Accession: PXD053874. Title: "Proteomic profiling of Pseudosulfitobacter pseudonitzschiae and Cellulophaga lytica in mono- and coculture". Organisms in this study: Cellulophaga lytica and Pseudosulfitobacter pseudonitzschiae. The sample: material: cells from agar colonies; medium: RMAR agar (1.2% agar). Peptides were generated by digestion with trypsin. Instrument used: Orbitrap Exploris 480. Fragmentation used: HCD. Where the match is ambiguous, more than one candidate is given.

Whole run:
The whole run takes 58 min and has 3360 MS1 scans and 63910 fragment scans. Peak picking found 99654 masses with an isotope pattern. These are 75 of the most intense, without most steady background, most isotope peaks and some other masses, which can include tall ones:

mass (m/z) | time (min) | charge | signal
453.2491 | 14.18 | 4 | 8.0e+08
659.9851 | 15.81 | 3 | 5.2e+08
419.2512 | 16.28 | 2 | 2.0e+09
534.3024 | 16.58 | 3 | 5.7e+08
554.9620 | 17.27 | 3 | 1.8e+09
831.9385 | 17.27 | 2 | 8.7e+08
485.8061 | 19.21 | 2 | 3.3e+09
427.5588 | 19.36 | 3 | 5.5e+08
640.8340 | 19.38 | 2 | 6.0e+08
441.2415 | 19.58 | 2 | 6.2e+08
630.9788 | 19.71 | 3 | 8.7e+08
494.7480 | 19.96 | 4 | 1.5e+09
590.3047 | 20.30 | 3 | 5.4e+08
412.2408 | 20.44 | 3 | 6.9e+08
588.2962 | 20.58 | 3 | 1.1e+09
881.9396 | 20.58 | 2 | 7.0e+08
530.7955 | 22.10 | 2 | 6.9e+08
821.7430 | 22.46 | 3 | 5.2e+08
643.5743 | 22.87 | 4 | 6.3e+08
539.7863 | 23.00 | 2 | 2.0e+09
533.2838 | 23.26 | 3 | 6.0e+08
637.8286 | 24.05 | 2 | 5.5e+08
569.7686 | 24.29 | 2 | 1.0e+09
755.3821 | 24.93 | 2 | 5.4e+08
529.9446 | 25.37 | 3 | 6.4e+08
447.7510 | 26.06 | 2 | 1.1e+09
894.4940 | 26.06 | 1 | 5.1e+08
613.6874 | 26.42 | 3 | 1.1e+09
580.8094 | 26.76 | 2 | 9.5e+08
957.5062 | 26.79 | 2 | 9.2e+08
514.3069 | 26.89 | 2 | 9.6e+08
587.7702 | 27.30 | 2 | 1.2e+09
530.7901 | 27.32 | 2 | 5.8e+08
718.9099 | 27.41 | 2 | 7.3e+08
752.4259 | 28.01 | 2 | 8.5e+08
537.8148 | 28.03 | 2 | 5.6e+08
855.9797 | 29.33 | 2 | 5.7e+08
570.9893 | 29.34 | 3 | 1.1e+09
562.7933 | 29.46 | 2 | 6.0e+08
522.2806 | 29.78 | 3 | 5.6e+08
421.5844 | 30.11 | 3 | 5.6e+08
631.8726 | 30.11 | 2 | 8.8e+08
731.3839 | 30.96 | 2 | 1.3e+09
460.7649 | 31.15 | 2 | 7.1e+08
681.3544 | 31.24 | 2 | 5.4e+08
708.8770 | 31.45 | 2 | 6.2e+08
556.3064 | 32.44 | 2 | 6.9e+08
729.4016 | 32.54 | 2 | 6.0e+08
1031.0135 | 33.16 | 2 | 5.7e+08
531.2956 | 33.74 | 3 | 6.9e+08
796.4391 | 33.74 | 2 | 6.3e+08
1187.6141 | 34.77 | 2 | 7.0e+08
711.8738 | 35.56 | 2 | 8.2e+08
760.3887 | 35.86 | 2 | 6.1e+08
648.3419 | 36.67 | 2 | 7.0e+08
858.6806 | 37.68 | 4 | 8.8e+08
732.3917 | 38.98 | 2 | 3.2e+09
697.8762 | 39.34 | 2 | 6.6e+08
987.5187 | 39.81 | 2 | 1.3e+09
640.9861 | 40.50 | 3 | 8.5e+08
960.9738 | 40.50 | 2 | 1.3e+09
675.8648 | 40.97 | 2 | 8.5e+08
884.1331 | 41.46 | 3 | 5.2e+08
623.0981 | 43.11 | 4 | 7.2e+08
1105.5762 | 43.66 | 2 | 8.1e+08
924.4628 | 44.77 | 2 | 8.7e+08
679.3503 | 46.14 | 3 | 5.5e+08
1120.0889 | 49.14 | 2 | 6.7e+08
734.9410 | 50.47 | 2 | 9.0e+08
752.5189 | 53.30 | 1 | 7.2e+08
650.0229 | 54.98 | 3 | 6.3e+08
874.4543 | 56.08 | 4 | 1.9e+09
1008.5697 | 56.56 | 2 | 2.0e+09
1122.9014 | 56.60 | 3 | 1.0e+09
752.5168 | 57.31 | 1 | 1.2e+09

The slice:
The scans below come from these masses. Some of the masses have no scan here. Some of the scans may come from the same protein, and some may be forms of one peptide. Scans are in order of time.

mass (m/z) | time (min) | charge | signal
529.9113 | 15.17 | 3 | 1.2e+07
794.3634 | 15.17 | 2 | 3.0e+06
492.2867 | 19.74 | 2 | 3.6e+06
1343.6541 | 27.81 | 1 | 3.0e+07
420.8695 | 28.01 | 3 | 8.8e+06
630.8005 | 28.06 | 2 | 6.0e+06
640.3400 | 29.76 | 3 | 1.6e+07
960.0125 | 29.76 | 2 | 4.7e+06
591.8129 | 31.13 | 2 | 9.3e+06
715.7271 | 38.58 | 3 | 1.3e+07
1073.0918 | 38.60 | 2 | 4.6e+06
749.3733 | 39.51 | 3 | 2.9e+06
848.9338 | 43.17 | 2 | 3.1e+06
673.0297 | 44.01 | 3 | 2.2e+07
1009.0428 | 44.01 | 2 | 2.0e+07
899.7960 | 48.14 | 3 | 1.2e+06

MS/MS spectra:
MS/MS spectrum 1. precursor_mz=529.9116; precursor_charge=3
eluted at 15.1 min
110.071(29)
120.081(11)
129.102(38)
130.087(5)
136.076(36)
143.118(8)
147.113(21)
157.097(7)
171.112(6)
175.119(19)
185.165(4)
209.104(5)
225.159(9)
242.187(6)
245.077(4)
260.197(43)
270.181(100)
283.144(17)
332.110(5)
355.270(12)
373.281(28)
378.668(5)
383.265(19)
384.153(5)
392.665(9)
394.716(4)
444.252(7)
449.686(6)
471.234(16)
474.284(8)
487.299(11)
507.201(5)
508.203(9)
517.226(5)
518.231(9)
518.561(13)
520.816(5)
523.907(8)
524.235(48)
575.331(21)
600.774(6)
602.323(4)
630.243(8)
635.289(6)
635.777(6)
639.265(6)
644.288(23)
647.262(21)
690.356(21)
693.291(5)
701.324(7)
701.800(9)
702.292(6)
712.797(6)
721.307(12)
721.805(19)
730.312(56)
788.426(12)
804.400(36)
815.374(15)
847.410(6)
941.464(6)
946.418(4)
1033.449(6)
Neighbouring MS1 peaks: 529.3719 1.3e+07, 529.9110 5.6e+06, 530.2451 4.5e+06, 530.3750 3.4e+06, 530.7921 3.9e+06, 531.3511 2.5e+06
Assigned peaks:
110.071: imm. H
175.119: y1
283.144: b3-H2O
384.153: b8-NH3^2
392.665: b8^2
449.686: b9^2
471.234: y7^2
474.284: y3
507.201: b10^2
523.907: parent-H2O^3
524.235: parent-NH3^3
575.331: y4
600.774: y10^2
630.243: b7-NH3
635.289: y11-H2O^2
635.777: y11-NH3^2
644.288: y11^2
647.262: b7
690.356: y5
693.291: y12-NH3^2
701.800: y12^2
721.307: y13-H2O^2
721.805: y13-NH3^2
730.312: y13^2
804.400: y6
941.464: y7
Assignment: KGDSGSDHNDTWLR, almost certain

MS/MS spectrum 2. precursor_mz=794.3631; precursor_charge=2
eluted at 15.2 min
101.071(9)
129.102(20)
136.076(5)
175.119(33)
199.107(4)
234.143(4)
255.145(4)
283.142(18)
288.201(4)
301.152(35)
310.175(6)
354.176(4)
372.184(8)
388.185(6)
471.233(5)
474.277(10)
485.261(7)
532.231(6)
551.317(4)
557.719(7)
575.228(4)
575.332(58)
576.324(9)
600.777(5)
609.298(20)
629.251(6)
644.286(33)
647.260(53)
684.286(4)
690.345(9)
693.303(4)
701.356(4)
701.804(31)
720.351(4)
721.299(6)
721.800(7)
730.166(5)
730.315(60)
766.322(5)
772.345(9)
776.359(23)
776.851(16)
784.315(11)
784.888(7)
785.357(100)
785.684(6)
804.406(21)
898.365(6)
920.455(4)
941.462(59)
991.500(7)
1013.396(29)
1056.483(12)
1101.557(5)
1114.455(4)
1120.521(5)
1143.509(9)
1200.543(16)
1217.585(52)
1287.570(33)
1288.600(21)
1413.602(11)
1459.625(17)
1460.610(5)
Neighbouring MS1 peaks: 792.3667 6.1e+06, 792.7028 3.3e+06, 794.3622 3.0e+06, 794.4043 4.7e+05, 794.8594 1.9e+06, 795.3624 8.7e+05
The same neutral mass as scan 1, in a different charge state and at about the same time. Recurring here: scan 1's y5, y6, y7, y7^2, y10^2, y11^2, y12^2 and y13^2.
Assigned peaks:
175.119: y1
283.142: b3-H2O
288.201: y2
301.152: b3
388.185: b4
471.233: y7^2
474.277: y3
532.231: b6
557.719: b11^2
575.332: y4
600.777: y10^2
629.251: b7-H2O
644.286: y11^2
647.260: b7
690.345: y5
693.303: y12-NH3^2
701.804: y12^2
721.299: y13-H2O^2
721.800: y13-NH3^2
730.315: y13^2
766.322: b8-H2O
784.315: b8
785.357: parent-H2O^2
804.406: y6
898.365: b9
941.462: y7
1013.396: b10
1056.483: y8
1114.455: b11
1143.509: y9
1200.543: y10
1287.570: y11
1413.602: b13
1459.625: y13
Assignment: KGDSGSDHNDTWLR, almost certain

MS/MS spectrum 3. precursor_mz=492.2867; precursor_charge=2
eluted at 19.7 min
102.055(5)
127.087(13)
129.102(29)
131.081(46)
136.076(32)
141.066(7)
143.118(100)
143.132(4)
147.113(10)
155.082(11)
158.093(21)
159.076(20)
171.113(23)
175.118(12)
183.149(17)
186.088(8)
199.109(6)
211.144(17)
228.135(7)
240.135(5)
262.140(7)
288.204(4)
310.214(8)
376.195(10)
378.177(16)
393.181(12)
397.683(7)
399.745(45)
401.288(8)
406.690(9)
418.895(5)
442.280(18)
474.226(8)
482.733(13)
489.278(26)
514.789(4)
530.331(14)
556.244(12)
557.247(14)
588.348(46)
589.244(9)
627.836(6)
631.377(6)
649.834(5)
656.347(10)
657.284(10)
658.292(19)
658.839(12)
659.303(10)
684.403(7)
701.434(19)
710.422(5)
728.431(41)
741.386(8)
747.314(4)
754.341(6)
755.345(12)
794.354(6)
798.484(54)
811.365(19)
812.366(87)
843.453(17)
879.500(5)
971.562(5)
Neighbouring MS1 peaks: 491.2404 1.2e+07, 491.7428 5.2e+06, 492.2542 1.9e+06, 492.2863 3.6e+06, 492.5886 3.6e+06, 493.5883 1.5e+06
Assigned peaks:
158.093: a2
175.118: y1
186.088: b2
310.214: int. PLV
376.195: y3
399.745: y7^2
489.278: y4
588.348: y5
684.403: y6-NH3
701.434: y6
798.484: y7
Assignment: NAPLVLSNR, almost certain
Probable second peptide in the scan: GIGPTYMDK [z=2] - y1 147.113, b2 171.113, b3 228.135, y2 262.140, y3 393.181, y4 556.244, y6 754.341, y7 811.365

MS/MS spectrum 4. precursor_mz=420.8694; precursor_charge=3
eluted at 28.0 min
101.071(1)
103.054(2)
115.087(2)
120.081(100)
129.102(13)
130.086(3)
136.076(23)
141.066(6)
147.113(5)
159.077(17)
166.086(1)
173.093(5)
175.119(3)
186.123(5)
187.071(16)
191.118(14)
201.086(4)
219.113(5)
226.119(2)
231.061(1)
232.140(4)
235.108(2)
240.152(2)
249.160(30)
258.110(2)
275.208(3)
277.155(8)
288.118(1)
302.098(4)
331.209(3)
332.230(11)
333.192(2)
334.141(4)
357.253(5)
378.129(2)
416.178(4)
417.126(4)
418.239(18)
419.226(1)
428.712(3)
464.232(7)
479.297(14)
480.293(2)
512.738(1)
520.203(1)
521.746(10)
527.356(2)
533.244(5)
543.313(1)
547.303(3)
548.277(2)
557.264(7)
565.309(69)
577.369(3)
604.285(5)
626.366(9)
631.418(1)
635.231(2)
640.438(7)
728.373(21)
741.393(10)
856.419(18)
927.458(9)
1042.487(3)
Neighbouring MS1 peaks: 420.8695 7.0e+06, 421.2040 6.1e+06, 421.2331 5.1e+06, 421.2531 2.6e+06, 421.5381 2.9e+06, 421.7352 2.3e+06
Assigned peaks:
120.081: imm. F
129.102: y1-H2O
130.086: y1-NH3
147.113: y1
159.077: int. AD-CO
186.123: int. GK
187.071: int. AD
191.118: a2
219.113: b2
231.061: int. DD
240.152: y4^2
258.110: int. ADA
275.208: y2
302.098: int. DAD
332.230: y3
333.192: int. FGK
334.141: b3
378.129: int. DDF
417.126: int. DADD
428.712: y7^2
464.232: y8^2
479.297: y4
512.738: y9-H2O^2
520.203: b5
521.746: y9^2
557.264: y10^2
626.366: y5
635.231: b6
741.393: y6
856.419: y7
927.458: y8
1042.487: y9
Assignment: FADADDFFGKK, almost certain

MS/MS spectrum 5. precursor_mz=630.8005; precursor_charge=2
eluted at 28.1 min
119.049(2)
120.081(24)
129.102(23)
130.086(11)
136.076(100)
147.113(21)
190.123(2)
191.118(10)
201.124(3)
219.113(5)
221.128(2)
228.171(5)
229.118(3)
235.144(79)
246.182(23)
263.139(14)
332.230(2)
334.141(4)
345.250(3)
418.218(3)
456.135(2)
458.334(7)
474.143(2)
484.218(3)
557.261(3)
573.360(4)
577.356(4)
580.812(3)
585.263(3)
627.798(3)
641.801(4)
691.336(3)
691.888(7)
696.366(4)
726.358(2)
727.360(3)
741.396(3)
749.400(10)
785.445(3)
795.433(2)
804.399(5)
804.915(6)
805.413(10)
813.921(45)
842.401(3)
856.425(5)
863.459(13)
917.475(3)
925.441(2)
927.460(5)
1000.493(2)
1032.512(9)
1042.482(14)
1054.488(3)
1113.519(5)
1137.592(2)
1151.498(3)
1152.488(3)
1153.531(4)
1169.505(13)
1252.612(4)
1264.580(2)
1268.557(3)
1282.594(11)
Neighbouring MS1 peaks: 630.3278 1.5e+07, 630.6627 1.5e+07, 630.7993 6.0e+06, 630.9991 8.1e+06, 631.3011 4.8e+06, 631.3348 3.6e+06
The same neutral mass as scan 4, at another charge and at about the same time. The peaks in common include scan 4's b3, y1, y3, y6, y7, y8, y9 and y10^2.
Assigned peaks:
120.081: imm. F
129.102: y1-H2O
130.086: y1-NH3
147.113: y1
191.118: a2
219.113: b2
332.230: y3
334.141: b3
557.261: y10^2
741.396: y6
856.425: y7
927.460: y8
1042.482: y9
1113.519: y10
Assignment: FADADDFFGKK, almost certain
Probable second peptide in the scan: YVEDNDIVRPDDLVVK [z=3] - y2 246.182, b2 263.139, y3 345.250, y4 458.334, y5 573.360, y7 785.445

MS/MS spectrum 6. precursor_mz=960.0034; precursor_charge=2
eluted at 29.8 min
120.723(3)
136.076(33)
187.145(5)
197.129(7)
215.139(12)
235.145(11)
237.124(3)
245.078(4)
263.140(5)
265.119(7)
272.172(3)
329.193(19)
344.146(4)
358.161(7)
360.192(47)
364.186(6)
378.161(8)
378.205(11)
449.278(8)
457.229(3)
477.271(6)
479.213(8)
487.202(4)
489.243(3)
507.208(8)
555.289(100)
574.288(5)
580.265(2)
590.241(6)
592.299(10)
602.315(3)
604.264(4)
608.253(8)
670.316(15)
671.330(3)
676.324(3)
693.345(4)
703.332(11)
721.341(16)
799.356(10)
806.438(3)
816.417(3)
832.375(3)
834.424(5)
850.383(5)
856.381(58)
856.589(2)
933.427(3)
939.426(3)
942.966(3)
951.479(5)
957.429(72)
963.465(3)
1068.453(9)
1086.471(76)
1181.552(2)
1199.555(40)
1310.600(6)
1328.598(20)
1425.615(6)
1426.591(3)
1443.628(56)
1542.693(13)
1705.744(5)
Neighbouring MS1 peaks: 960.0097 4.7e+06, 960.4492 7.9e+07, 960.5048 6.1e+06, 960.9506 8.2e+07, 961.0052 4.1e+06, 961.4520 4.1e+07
Assigned peaks:
136.076: imm. Y
489.243: y4
602.315: y5
951.479: parent-NH3^2
Assignment: KGAATNAVQIAEYLNNNK, about even

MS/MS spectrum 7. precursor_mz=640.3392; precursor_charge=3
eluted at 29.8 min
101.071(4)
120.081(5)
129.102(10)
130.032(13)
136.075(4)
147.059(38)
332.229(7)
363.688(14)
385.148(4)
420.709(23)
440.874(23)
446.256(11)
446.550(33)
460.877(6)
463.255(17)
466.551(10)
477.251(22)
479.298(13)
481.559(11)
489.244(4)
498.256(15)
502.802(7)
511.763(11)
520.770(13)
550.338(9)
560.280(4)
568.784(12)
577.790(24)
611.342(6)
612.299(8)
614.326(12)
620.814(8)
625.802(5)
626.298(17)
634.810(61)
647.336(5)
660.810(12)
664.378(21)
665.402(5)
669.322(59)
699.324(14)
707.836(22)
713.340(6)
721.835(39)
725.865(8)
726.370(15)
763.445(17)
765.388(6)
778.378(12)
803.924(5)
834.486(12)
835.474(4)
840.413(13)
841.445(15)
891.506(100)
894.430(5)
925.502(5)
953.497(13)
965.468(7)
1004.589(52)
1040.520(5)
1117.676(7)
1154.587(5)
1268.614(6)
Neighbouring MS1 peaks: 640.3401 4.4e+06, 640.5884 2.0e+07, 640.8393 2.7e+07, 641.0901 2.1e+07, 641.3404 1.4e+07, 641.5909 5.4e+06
Assigned peaks:
101.071: imm. Q
120.081: b3-H2O^2
129.102: y1-H2O
136.075: imm. Y
489.244: y4
614.326: b7
765.388: y6
841.445: b9
894.430: y7
965.468: y8
Assignment: KGAATNAVQIAEYLNNNK, highly likely

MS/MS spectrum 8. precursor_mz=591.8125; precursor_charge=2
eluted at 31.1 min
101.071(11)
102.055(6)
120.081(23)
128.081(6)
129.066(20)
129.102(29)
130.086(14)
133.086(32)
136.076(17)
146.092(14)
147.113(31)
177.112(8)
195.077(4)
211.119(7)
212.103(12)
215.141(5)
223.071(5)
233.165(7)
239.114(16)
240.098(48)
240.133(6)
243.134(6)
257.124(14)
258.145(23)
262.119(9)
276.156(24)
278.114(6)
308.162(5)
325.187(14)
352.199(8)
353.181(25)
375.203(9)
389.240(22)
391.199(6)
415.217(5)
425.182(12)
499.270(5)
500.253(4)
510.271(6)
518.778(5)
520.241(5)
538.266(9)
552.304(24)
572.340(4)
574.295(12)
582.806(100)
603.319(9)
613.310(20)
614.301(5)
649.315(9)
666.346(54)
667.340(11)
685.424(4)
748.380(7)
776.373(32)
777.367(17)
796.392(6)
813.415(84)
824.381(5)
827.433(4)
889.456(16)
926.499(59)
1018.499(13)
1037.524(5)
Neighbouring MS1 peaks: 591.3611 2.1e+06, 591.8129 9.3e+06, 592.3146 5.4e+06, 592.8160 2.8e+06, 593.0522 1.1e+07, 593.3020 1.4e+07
Assigned peaks:
101.071: a1
102.055: imm. E
120.081: imm. F
129.102: y1-H2O
130.086: y1-NH3
136.076: imm. Y
147.113: y1
215.141: int. LE-CO
239.114: b2-H2O
240.098: b2-NH3
243.134: int. LE
257.124: b2
258.145: y2-H2O
262.119: int. FN
276.156: y2
278.114: int. NY
352.199: b3-H2O
353.181: b3-NH3
375.203: int. LFN
389.240: y3
391.199: int. NYL
425.182: int. FNY
499.270: b4-H2O
500.253: b4-NH3
518.778: y8-H2O^2
520.241: int. NYLE
538.266: int. LFNY
552.304: y4
582.806: parent-H2O^2
613.310: b5-H2O
649.315: y5-NH3
666.346: y5
776.373: b6-H2O
796.392: y6-NH3
813.415: y6
889.456: b7-H2O
926.499: y7
1018.499: b8-H2O
1037.524: y8-NH3
Assignment: QQLFNYLEK, almost certain

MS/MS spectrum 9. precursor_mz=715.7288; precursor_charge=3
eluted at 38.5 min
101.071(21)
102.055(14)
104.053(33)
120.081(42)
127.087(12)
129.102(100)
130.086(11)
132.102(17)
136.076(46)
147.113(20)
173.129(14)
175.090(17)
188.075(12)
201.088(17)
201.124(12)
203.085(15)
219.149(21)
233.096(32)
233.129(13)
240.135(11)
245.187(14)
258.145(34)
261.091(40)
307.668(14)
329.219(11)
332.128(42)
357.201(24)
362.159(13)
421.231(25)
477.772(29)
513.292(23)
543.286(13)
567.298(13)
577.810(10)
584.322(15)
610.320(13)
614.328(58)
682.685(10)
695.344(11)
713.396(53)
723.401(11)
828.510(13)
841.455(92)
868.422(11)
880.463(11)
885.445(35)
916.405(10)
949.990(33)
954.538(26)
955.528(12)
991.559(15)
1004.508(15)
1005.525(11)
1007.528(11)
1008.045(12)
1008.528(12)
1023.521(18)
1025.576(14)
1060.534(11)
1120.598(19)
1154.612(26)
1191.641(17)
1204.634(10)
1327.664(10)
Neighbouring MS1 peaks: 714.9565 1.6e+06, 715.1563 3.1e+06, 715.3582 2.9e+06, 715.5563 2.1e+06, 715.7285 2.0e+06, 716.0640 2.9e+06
Compared with scan 7, the neutral mass is about 226.17 Da heavier. Shared peaks include that scan's b7 and b9. Shifted by that mass: scan 7's y6 to 991.559 (y8 here), y7 to 1120.598 (y9 here), y8 to 1191.641 (y10 here).
Assigned peaks:
101.071: imm. Q
102.055: imm. E
120.081: b3-H2O^2
132.102: y1
136.076: imm. Y
201.088: int. AE
240.135: b3-NH3
245.187: y2
307.668: b7^2
357.201: b8^2
421.231: b9^2
477.772: b10^2
513.292: b11^2
543.286: b6
577.810: b12^2
614.328: b7
713.396: b8
841.455: b9
954.538: b10
991.559: y8
1025.576: b11
1120.598: y9
1154.612: b12
1191.641: y10
Assignment: KGAATNAVQIAEYLNNNKLL, almost certain

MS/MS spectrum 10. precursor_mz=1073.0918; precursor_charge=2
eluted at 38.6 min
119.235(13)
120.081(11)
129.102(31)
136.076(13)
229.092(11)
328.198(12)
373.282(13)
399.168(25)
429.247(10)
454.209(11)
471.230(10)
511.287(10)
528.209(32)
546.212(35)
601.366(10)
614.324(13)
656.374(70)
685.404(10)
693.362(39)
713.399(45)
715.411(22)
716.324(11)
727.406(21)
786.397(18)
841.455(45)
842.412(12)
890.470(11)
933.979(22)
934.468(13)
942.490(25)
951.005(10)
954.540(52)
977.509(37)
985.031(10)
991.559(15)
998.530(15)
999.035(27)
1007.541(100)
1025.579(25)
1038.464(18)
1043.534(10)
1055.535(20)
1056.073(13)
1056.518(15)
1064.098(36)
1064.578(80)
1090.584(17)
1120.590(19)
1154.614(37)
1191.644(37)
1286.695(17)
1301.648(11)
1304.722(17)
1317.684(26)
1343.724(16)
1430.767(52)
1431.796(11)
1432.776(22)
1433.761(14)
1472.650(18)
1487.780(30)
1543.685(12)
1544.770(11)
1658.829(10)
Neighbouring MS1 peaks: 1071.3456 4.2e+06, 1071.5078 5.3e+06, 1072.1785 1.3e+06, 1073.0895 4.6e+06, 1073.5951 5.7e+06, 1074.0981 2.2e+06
The same neutral mass as scan 9, in a different charge state and at about the same time. Recurring here: scan 9's b8, b9, b10, b11, b12, y8, y9 and y10.
Assigned peaks:
136.076: imm. Y
229.092: int. NN
328.198: b4
373.282: y3
429.247: b5
471.230: int. NNNK
601.366: y5
614.324: b7
685.404: a8
713.399: b8
715.411: y6
841.455: b9
942.490: b18-NH3^2
951.005: b18^2
954.540: b10
991.559: y8
998.530: b19-H2O^2
999.035: b19-NH3^2
1007.541: b19^2
1025.579: b11
1064.578: parent-NH3^2
1120.590: y9
1154.614: b12
1191.644: y10
1304.722: y11
1317.684: b13
1430.767: b14
1432.776: y12
Assignment: KGAATNAVQIAEYLNNNKLL, almost certain

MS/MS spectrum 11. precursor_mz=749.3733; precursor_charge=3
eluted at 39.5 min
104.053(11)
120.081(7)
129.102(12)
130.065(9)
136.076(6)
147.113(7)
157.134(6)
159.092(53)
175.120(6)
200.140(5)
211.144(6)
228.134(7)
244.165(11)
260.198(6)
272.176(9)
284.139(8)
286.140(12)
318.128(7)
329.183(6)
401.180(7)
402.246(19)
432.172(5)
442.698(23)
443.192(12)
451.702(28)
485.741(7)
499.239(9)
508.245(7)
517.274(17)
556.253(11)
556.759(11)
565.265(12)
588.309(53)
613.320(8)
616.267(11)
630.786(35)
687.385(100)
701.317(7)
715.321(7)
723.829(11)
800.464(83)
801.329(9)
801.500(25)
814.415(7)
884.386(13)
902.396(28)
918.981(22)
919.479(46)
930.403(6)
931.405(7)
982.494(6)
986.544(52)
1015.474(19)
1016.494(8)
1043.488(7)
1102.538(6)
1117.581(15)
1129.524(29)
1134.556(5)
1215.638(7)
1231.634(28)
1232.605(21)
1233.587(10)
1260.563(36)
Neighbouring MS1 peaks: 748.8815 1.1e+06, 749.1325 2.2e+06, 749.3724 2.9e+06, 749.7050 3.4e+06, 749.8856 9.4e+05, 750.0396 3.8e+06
Assigned peaks:
104.053: imm. M
159.092: imm. W
175.120: y1
200.140: int. LN-CO
228.134: int. LN
286.140: int. VAD
318.128: int. MW
329.183: int. NTL
401.180: b3
402.246: y3
432.172: int. NMW
442.698: b8-H2O^2
443.192: b8-NH3^2
451.702: b8^2
499.239: b9-H2O^2
508.245: b9^2
517.274: y4
565.265: b10^2
588.309: y5
616.267: b5
630.786: b11^2
687.385: y6
723.829: b12^2
800.464: y7
884.386: b8-H2O
902.396: b8
986.544: y8
1015.474: b9
1117.581: y9
1129.524: b10
1231.634: y10
1260.563: b11
Assignment: RDESQANTLNMWIVADNLR, almost certain

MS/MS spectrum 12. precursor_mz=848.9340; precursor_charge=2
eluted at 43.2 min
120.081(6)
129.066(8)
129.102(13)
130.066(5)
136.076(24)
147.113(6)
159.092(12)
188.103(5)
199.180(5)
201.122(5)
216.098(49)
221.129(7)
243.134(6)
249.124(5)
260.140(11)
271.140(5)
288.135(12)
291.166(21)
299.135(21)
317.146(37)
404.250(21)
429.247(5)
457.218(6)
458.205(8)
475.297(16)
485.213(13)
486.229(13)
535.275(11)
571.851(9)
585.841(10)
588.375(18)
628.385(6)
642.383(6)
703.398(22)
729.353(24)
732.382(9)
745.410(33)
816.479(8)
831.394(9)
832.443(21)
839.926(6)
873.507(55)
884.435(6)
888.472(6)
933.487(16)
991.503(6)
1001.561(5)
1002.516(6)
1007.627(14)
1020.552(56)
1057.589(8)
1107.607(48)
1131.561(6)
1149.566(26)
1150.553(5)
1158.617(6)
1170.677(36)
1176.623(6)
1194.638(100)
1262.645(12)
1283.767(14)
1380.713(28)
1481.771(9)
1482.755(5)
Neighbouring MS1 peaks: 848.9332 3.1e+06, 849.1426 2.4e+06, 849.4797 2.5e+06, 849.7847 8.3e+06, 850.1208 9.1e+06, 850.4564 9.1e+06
Assigned peaks:
120.081: imm. F
129.102: y1-H2O
147.113: y1
159.092: imm. W
188.103: a2
216.098: b2
260.140: int. TW-CO
288.135: int. TW
291.166: y3
299.135: b3-H2O
317.146: b3
404.250: y4
485.213: b4-H2O
588.375: y6
703.398: y7
732.382: y14-H2O^2
816.479: y8
839.926: parent-H2O^2
873.507: y9
1107.607: y11
1176.623: y12-H2O
1194.638: y12
1380.713: y13
1481.771: y14
Assignment: TNTWSSFGIDLALGSK, almost certain

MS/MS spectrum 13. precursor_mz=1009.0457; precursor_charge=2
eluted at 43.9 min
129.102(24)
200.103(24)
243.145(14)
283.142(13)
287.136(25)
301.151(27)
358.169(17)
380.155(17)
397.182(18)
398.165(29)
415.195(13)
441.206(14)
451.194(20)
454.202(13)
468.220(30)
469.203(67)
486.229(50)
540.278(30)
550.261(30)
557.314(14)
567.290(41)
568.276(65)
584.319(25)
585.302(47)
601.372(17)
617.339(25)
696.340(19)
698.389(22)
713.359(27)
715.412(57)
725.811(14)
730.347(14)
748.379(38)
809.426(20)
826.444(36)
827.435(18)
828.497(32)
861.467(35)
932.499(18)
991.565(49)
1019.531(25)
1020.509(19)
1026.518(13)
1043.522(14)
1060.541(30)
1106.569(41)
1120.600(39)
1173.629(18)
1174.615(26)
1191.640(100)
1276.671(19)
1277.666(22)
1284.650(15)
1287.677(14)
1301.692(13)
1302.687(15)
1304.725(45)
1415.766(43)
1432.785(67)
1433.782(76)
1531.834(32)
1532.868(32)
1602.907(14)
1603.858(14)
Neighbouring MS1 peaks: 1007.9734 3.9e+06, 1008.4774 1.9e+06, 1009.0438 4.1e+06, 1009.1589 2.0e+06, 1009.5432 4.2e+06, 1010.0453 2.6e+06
Against scan 9, this peptide measures about 128.09 Da lighter. Recurring here: scan 9's y8, y9 and y10. Moved by the same mass: scan 9's b6 to 415.195 (b5 here), b7 to 486.229 (b6 here), b8 to 585.302 (b7 here), b9 to 713.359 (b8 here), b10 to 826.444 (b9 here).
Assigned peaks:
200.103: b3
243.145: int. NK
283.142: b4-H2O
287.136: int. ATN
301.151: b4
397.182: b5-H2O
398.165: b5-NH3
415.195: b5
468.220: b6-H2O
469.203: b6-NH3
486.229: b6
567.290: b7-H2O
568.276: b7-NH3
585.302: b7
601.372: y5
696.340: b8-NH3
698.389: y6-NH3
713.359: b8
715.412: y6
826.444: b9
828.497: y7
991.565: y8
1026.518: b11
1120.600: y9
1173.629: y10-H2O
1174.615: y10-NH3
1191.640: y10
1284.650: b13-H2O
1304.725: y11
1415.766: y12-NH3
1432.785: y12
1433.782: y12 isotope
Assignment: GAATNAVQIAEYLNNNKLL, almost certain
Probable second peptide in the scan: YSGGVENALEMQNGVAQGLSSAIMTNNLR [z=3] - y5 617.339, y6 748.379, y7 861.467, y8 932.499, y9 1019.531, y10 1106.569, y12 1276.671

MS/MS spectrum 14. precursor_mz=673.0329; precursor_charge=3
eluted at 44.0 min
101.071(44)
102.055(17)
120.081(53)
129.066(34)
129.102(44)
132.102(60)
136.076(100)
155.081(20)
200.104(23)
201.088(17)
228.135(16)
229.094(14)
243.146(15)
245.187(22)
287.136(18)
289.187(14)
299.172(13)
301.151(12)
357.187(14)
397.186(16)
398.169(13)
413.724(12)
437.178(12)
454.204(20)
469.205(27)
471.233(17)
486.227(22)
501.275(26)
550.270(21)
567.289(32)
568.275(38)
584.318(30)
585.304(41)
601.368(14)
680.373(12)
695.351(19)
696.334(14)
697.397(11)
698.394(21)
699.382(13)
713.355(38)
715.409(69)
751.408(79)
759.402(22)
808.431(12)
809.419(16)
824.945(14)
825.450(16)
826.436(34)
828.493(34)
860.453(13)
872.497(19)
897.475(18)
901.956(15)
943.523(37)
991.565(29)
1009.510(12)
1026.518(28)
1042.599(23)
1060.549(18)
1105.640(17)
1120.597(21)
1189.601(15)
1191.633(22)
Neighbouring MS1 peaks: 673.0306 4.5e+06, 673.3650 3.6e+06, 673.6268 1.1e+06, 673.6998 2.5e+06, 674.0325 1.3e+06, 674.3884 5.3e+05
Same neutral mass as scan 13, at another charge and at about the same time. The peaks in common include scan 13's b9, b11, y5, y6, y7, y8, y9 and y10.
Assigned peaks:
101.071: a2
102.055: imm. E
129.066: b2
132.102: y1
136.076: imm. Y
200.104: b3
201.088: int. AE
228.135: int. VQ
229.094: int. NN
243.146: int. NK
245.187: y2
287.136: int. ATN
299.172: int. AVQ
301.151: b4
357.187: int. NNK
397.186: b5-H2O
398.169: b5-NH3
469.205: b6-NH3
471.233: int. NNNK
486.227: b6
567.289: b7-H2O
568.275: b7-NH3
585.304: b7
601.368: y5
695.351: b8-H2O
696.334: b8-NH3
698.394: y6-NH3
713.355: b8
715.409: y6
808.431: b9-H2O
809.419: b9-NH3
826.436: b9
828.493: y7
897.475: b10
991.565: y8
1009.510: b11-NH3
1026.518: b11
1120.597: y9
1189.601: b12
1191.633: y10
Assignment: GAATNAVQIAEYLNNNKLL, almost certain
Probable second peptide in the scan: KMSALLDLAVFPGNQGGPLEHIIAAK [z=4] - y3 289.187, b7 759.402, b9 943.523, b10 1042.599, y11 1105.640

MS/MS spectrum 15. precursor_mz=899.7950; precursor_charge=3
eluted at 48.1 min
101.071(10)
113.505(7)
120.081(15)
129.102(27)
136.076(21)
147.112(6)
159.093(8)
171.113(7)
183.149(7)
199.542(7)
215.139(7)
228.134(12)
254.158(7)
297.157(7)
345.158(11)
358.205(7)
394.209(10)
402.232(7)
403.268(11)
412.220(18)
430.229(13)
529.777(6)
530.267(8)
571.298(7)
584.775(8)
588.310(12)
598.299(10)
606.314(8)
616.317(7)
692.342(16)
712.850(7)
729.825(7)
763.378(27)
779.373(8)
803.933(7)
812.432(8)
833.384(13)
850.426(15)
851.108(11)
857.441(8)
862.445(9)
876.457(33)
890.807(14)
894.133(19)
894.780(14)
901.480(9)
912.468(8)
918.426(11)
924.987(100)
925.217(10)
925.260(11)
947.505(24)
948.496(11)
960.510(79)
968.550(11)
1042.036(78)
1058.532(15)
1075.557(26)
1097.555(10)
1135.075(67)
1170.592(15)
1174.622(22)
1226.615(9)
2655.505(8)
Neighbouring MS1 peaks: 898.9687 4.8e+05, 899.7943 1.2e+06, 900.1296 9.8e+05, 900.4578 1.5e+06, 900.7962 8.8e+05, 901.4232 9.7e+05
Assigned peaks: no ion series assigned
Assignment: none found

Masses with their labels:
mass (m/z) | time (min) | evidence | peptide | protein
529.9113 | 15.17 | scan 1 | KGDSGSDHNDTWLR | Lipoprotein (F0R9Q9)
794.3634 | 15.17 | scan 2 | KGDSGSDHNDTWLR | Lipoprotein (F0R9Q9)
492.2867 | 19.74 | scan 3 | NAPLVLSNR | Uncharacterized protein (F0RFC9)
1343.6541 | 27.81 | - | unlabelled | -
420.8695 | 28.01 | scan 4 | FADADDFFGKK | Lipoprotein (F0R9Q9)
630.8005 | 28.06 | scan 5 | FADADDFFGKK | Lipoprotein (F0R9Q9)
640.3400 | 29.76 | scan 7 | KGAATNAVQIAEYLNNNK | asd
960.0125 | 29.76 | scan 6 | KGAATNAVQIAEYLNNNK (uncertain) | asd, if the peptide is right
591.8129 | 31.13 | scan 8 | QQLFNYLEK | Uncharacterized protein (F0RFC9)
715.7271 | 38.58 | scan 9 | KGAATNAVQIAEYLNNNKLL | asd
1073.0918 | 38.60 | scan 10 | KGAATNAVQIAEYLNNNKLL | asd
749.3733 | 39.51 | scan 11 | RDESQANTLNMWIVADNLR | asd
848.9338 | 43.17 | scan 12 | TNTWSSFGIDLALGSK | Uncharacterized protein (F0RFC9)
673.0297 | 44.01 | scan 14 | GAATNAVQIAEYLNNNKLL | asd
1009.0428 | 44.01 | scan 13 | GAATNAVQIAEYLNNNKLL | asd
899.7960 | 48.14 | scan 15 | unlabelled | -

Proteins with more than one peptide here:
- Scans 1, 2, 4 and 5: 2 peptides of Lipoprotein (Celly_1567, F0R9Q9). These scans cover residues 121-145 of its 247 residues.
- Scans 3, 8 and 12: 3 peptides of Uncharacterized protein (Celly_0036, F0RFC9). These scans cover residues 125-133, 190-205 and 233-241 of its 392 residues.
- Scans 7, 9, 10, 11, 13 and 14: 4 peptides of Aspartate-semialdehyde dehydrogenase (asd, F0RG43). These scans cover residues 291-329 of its 329 residues. Scan 6 may belong here too.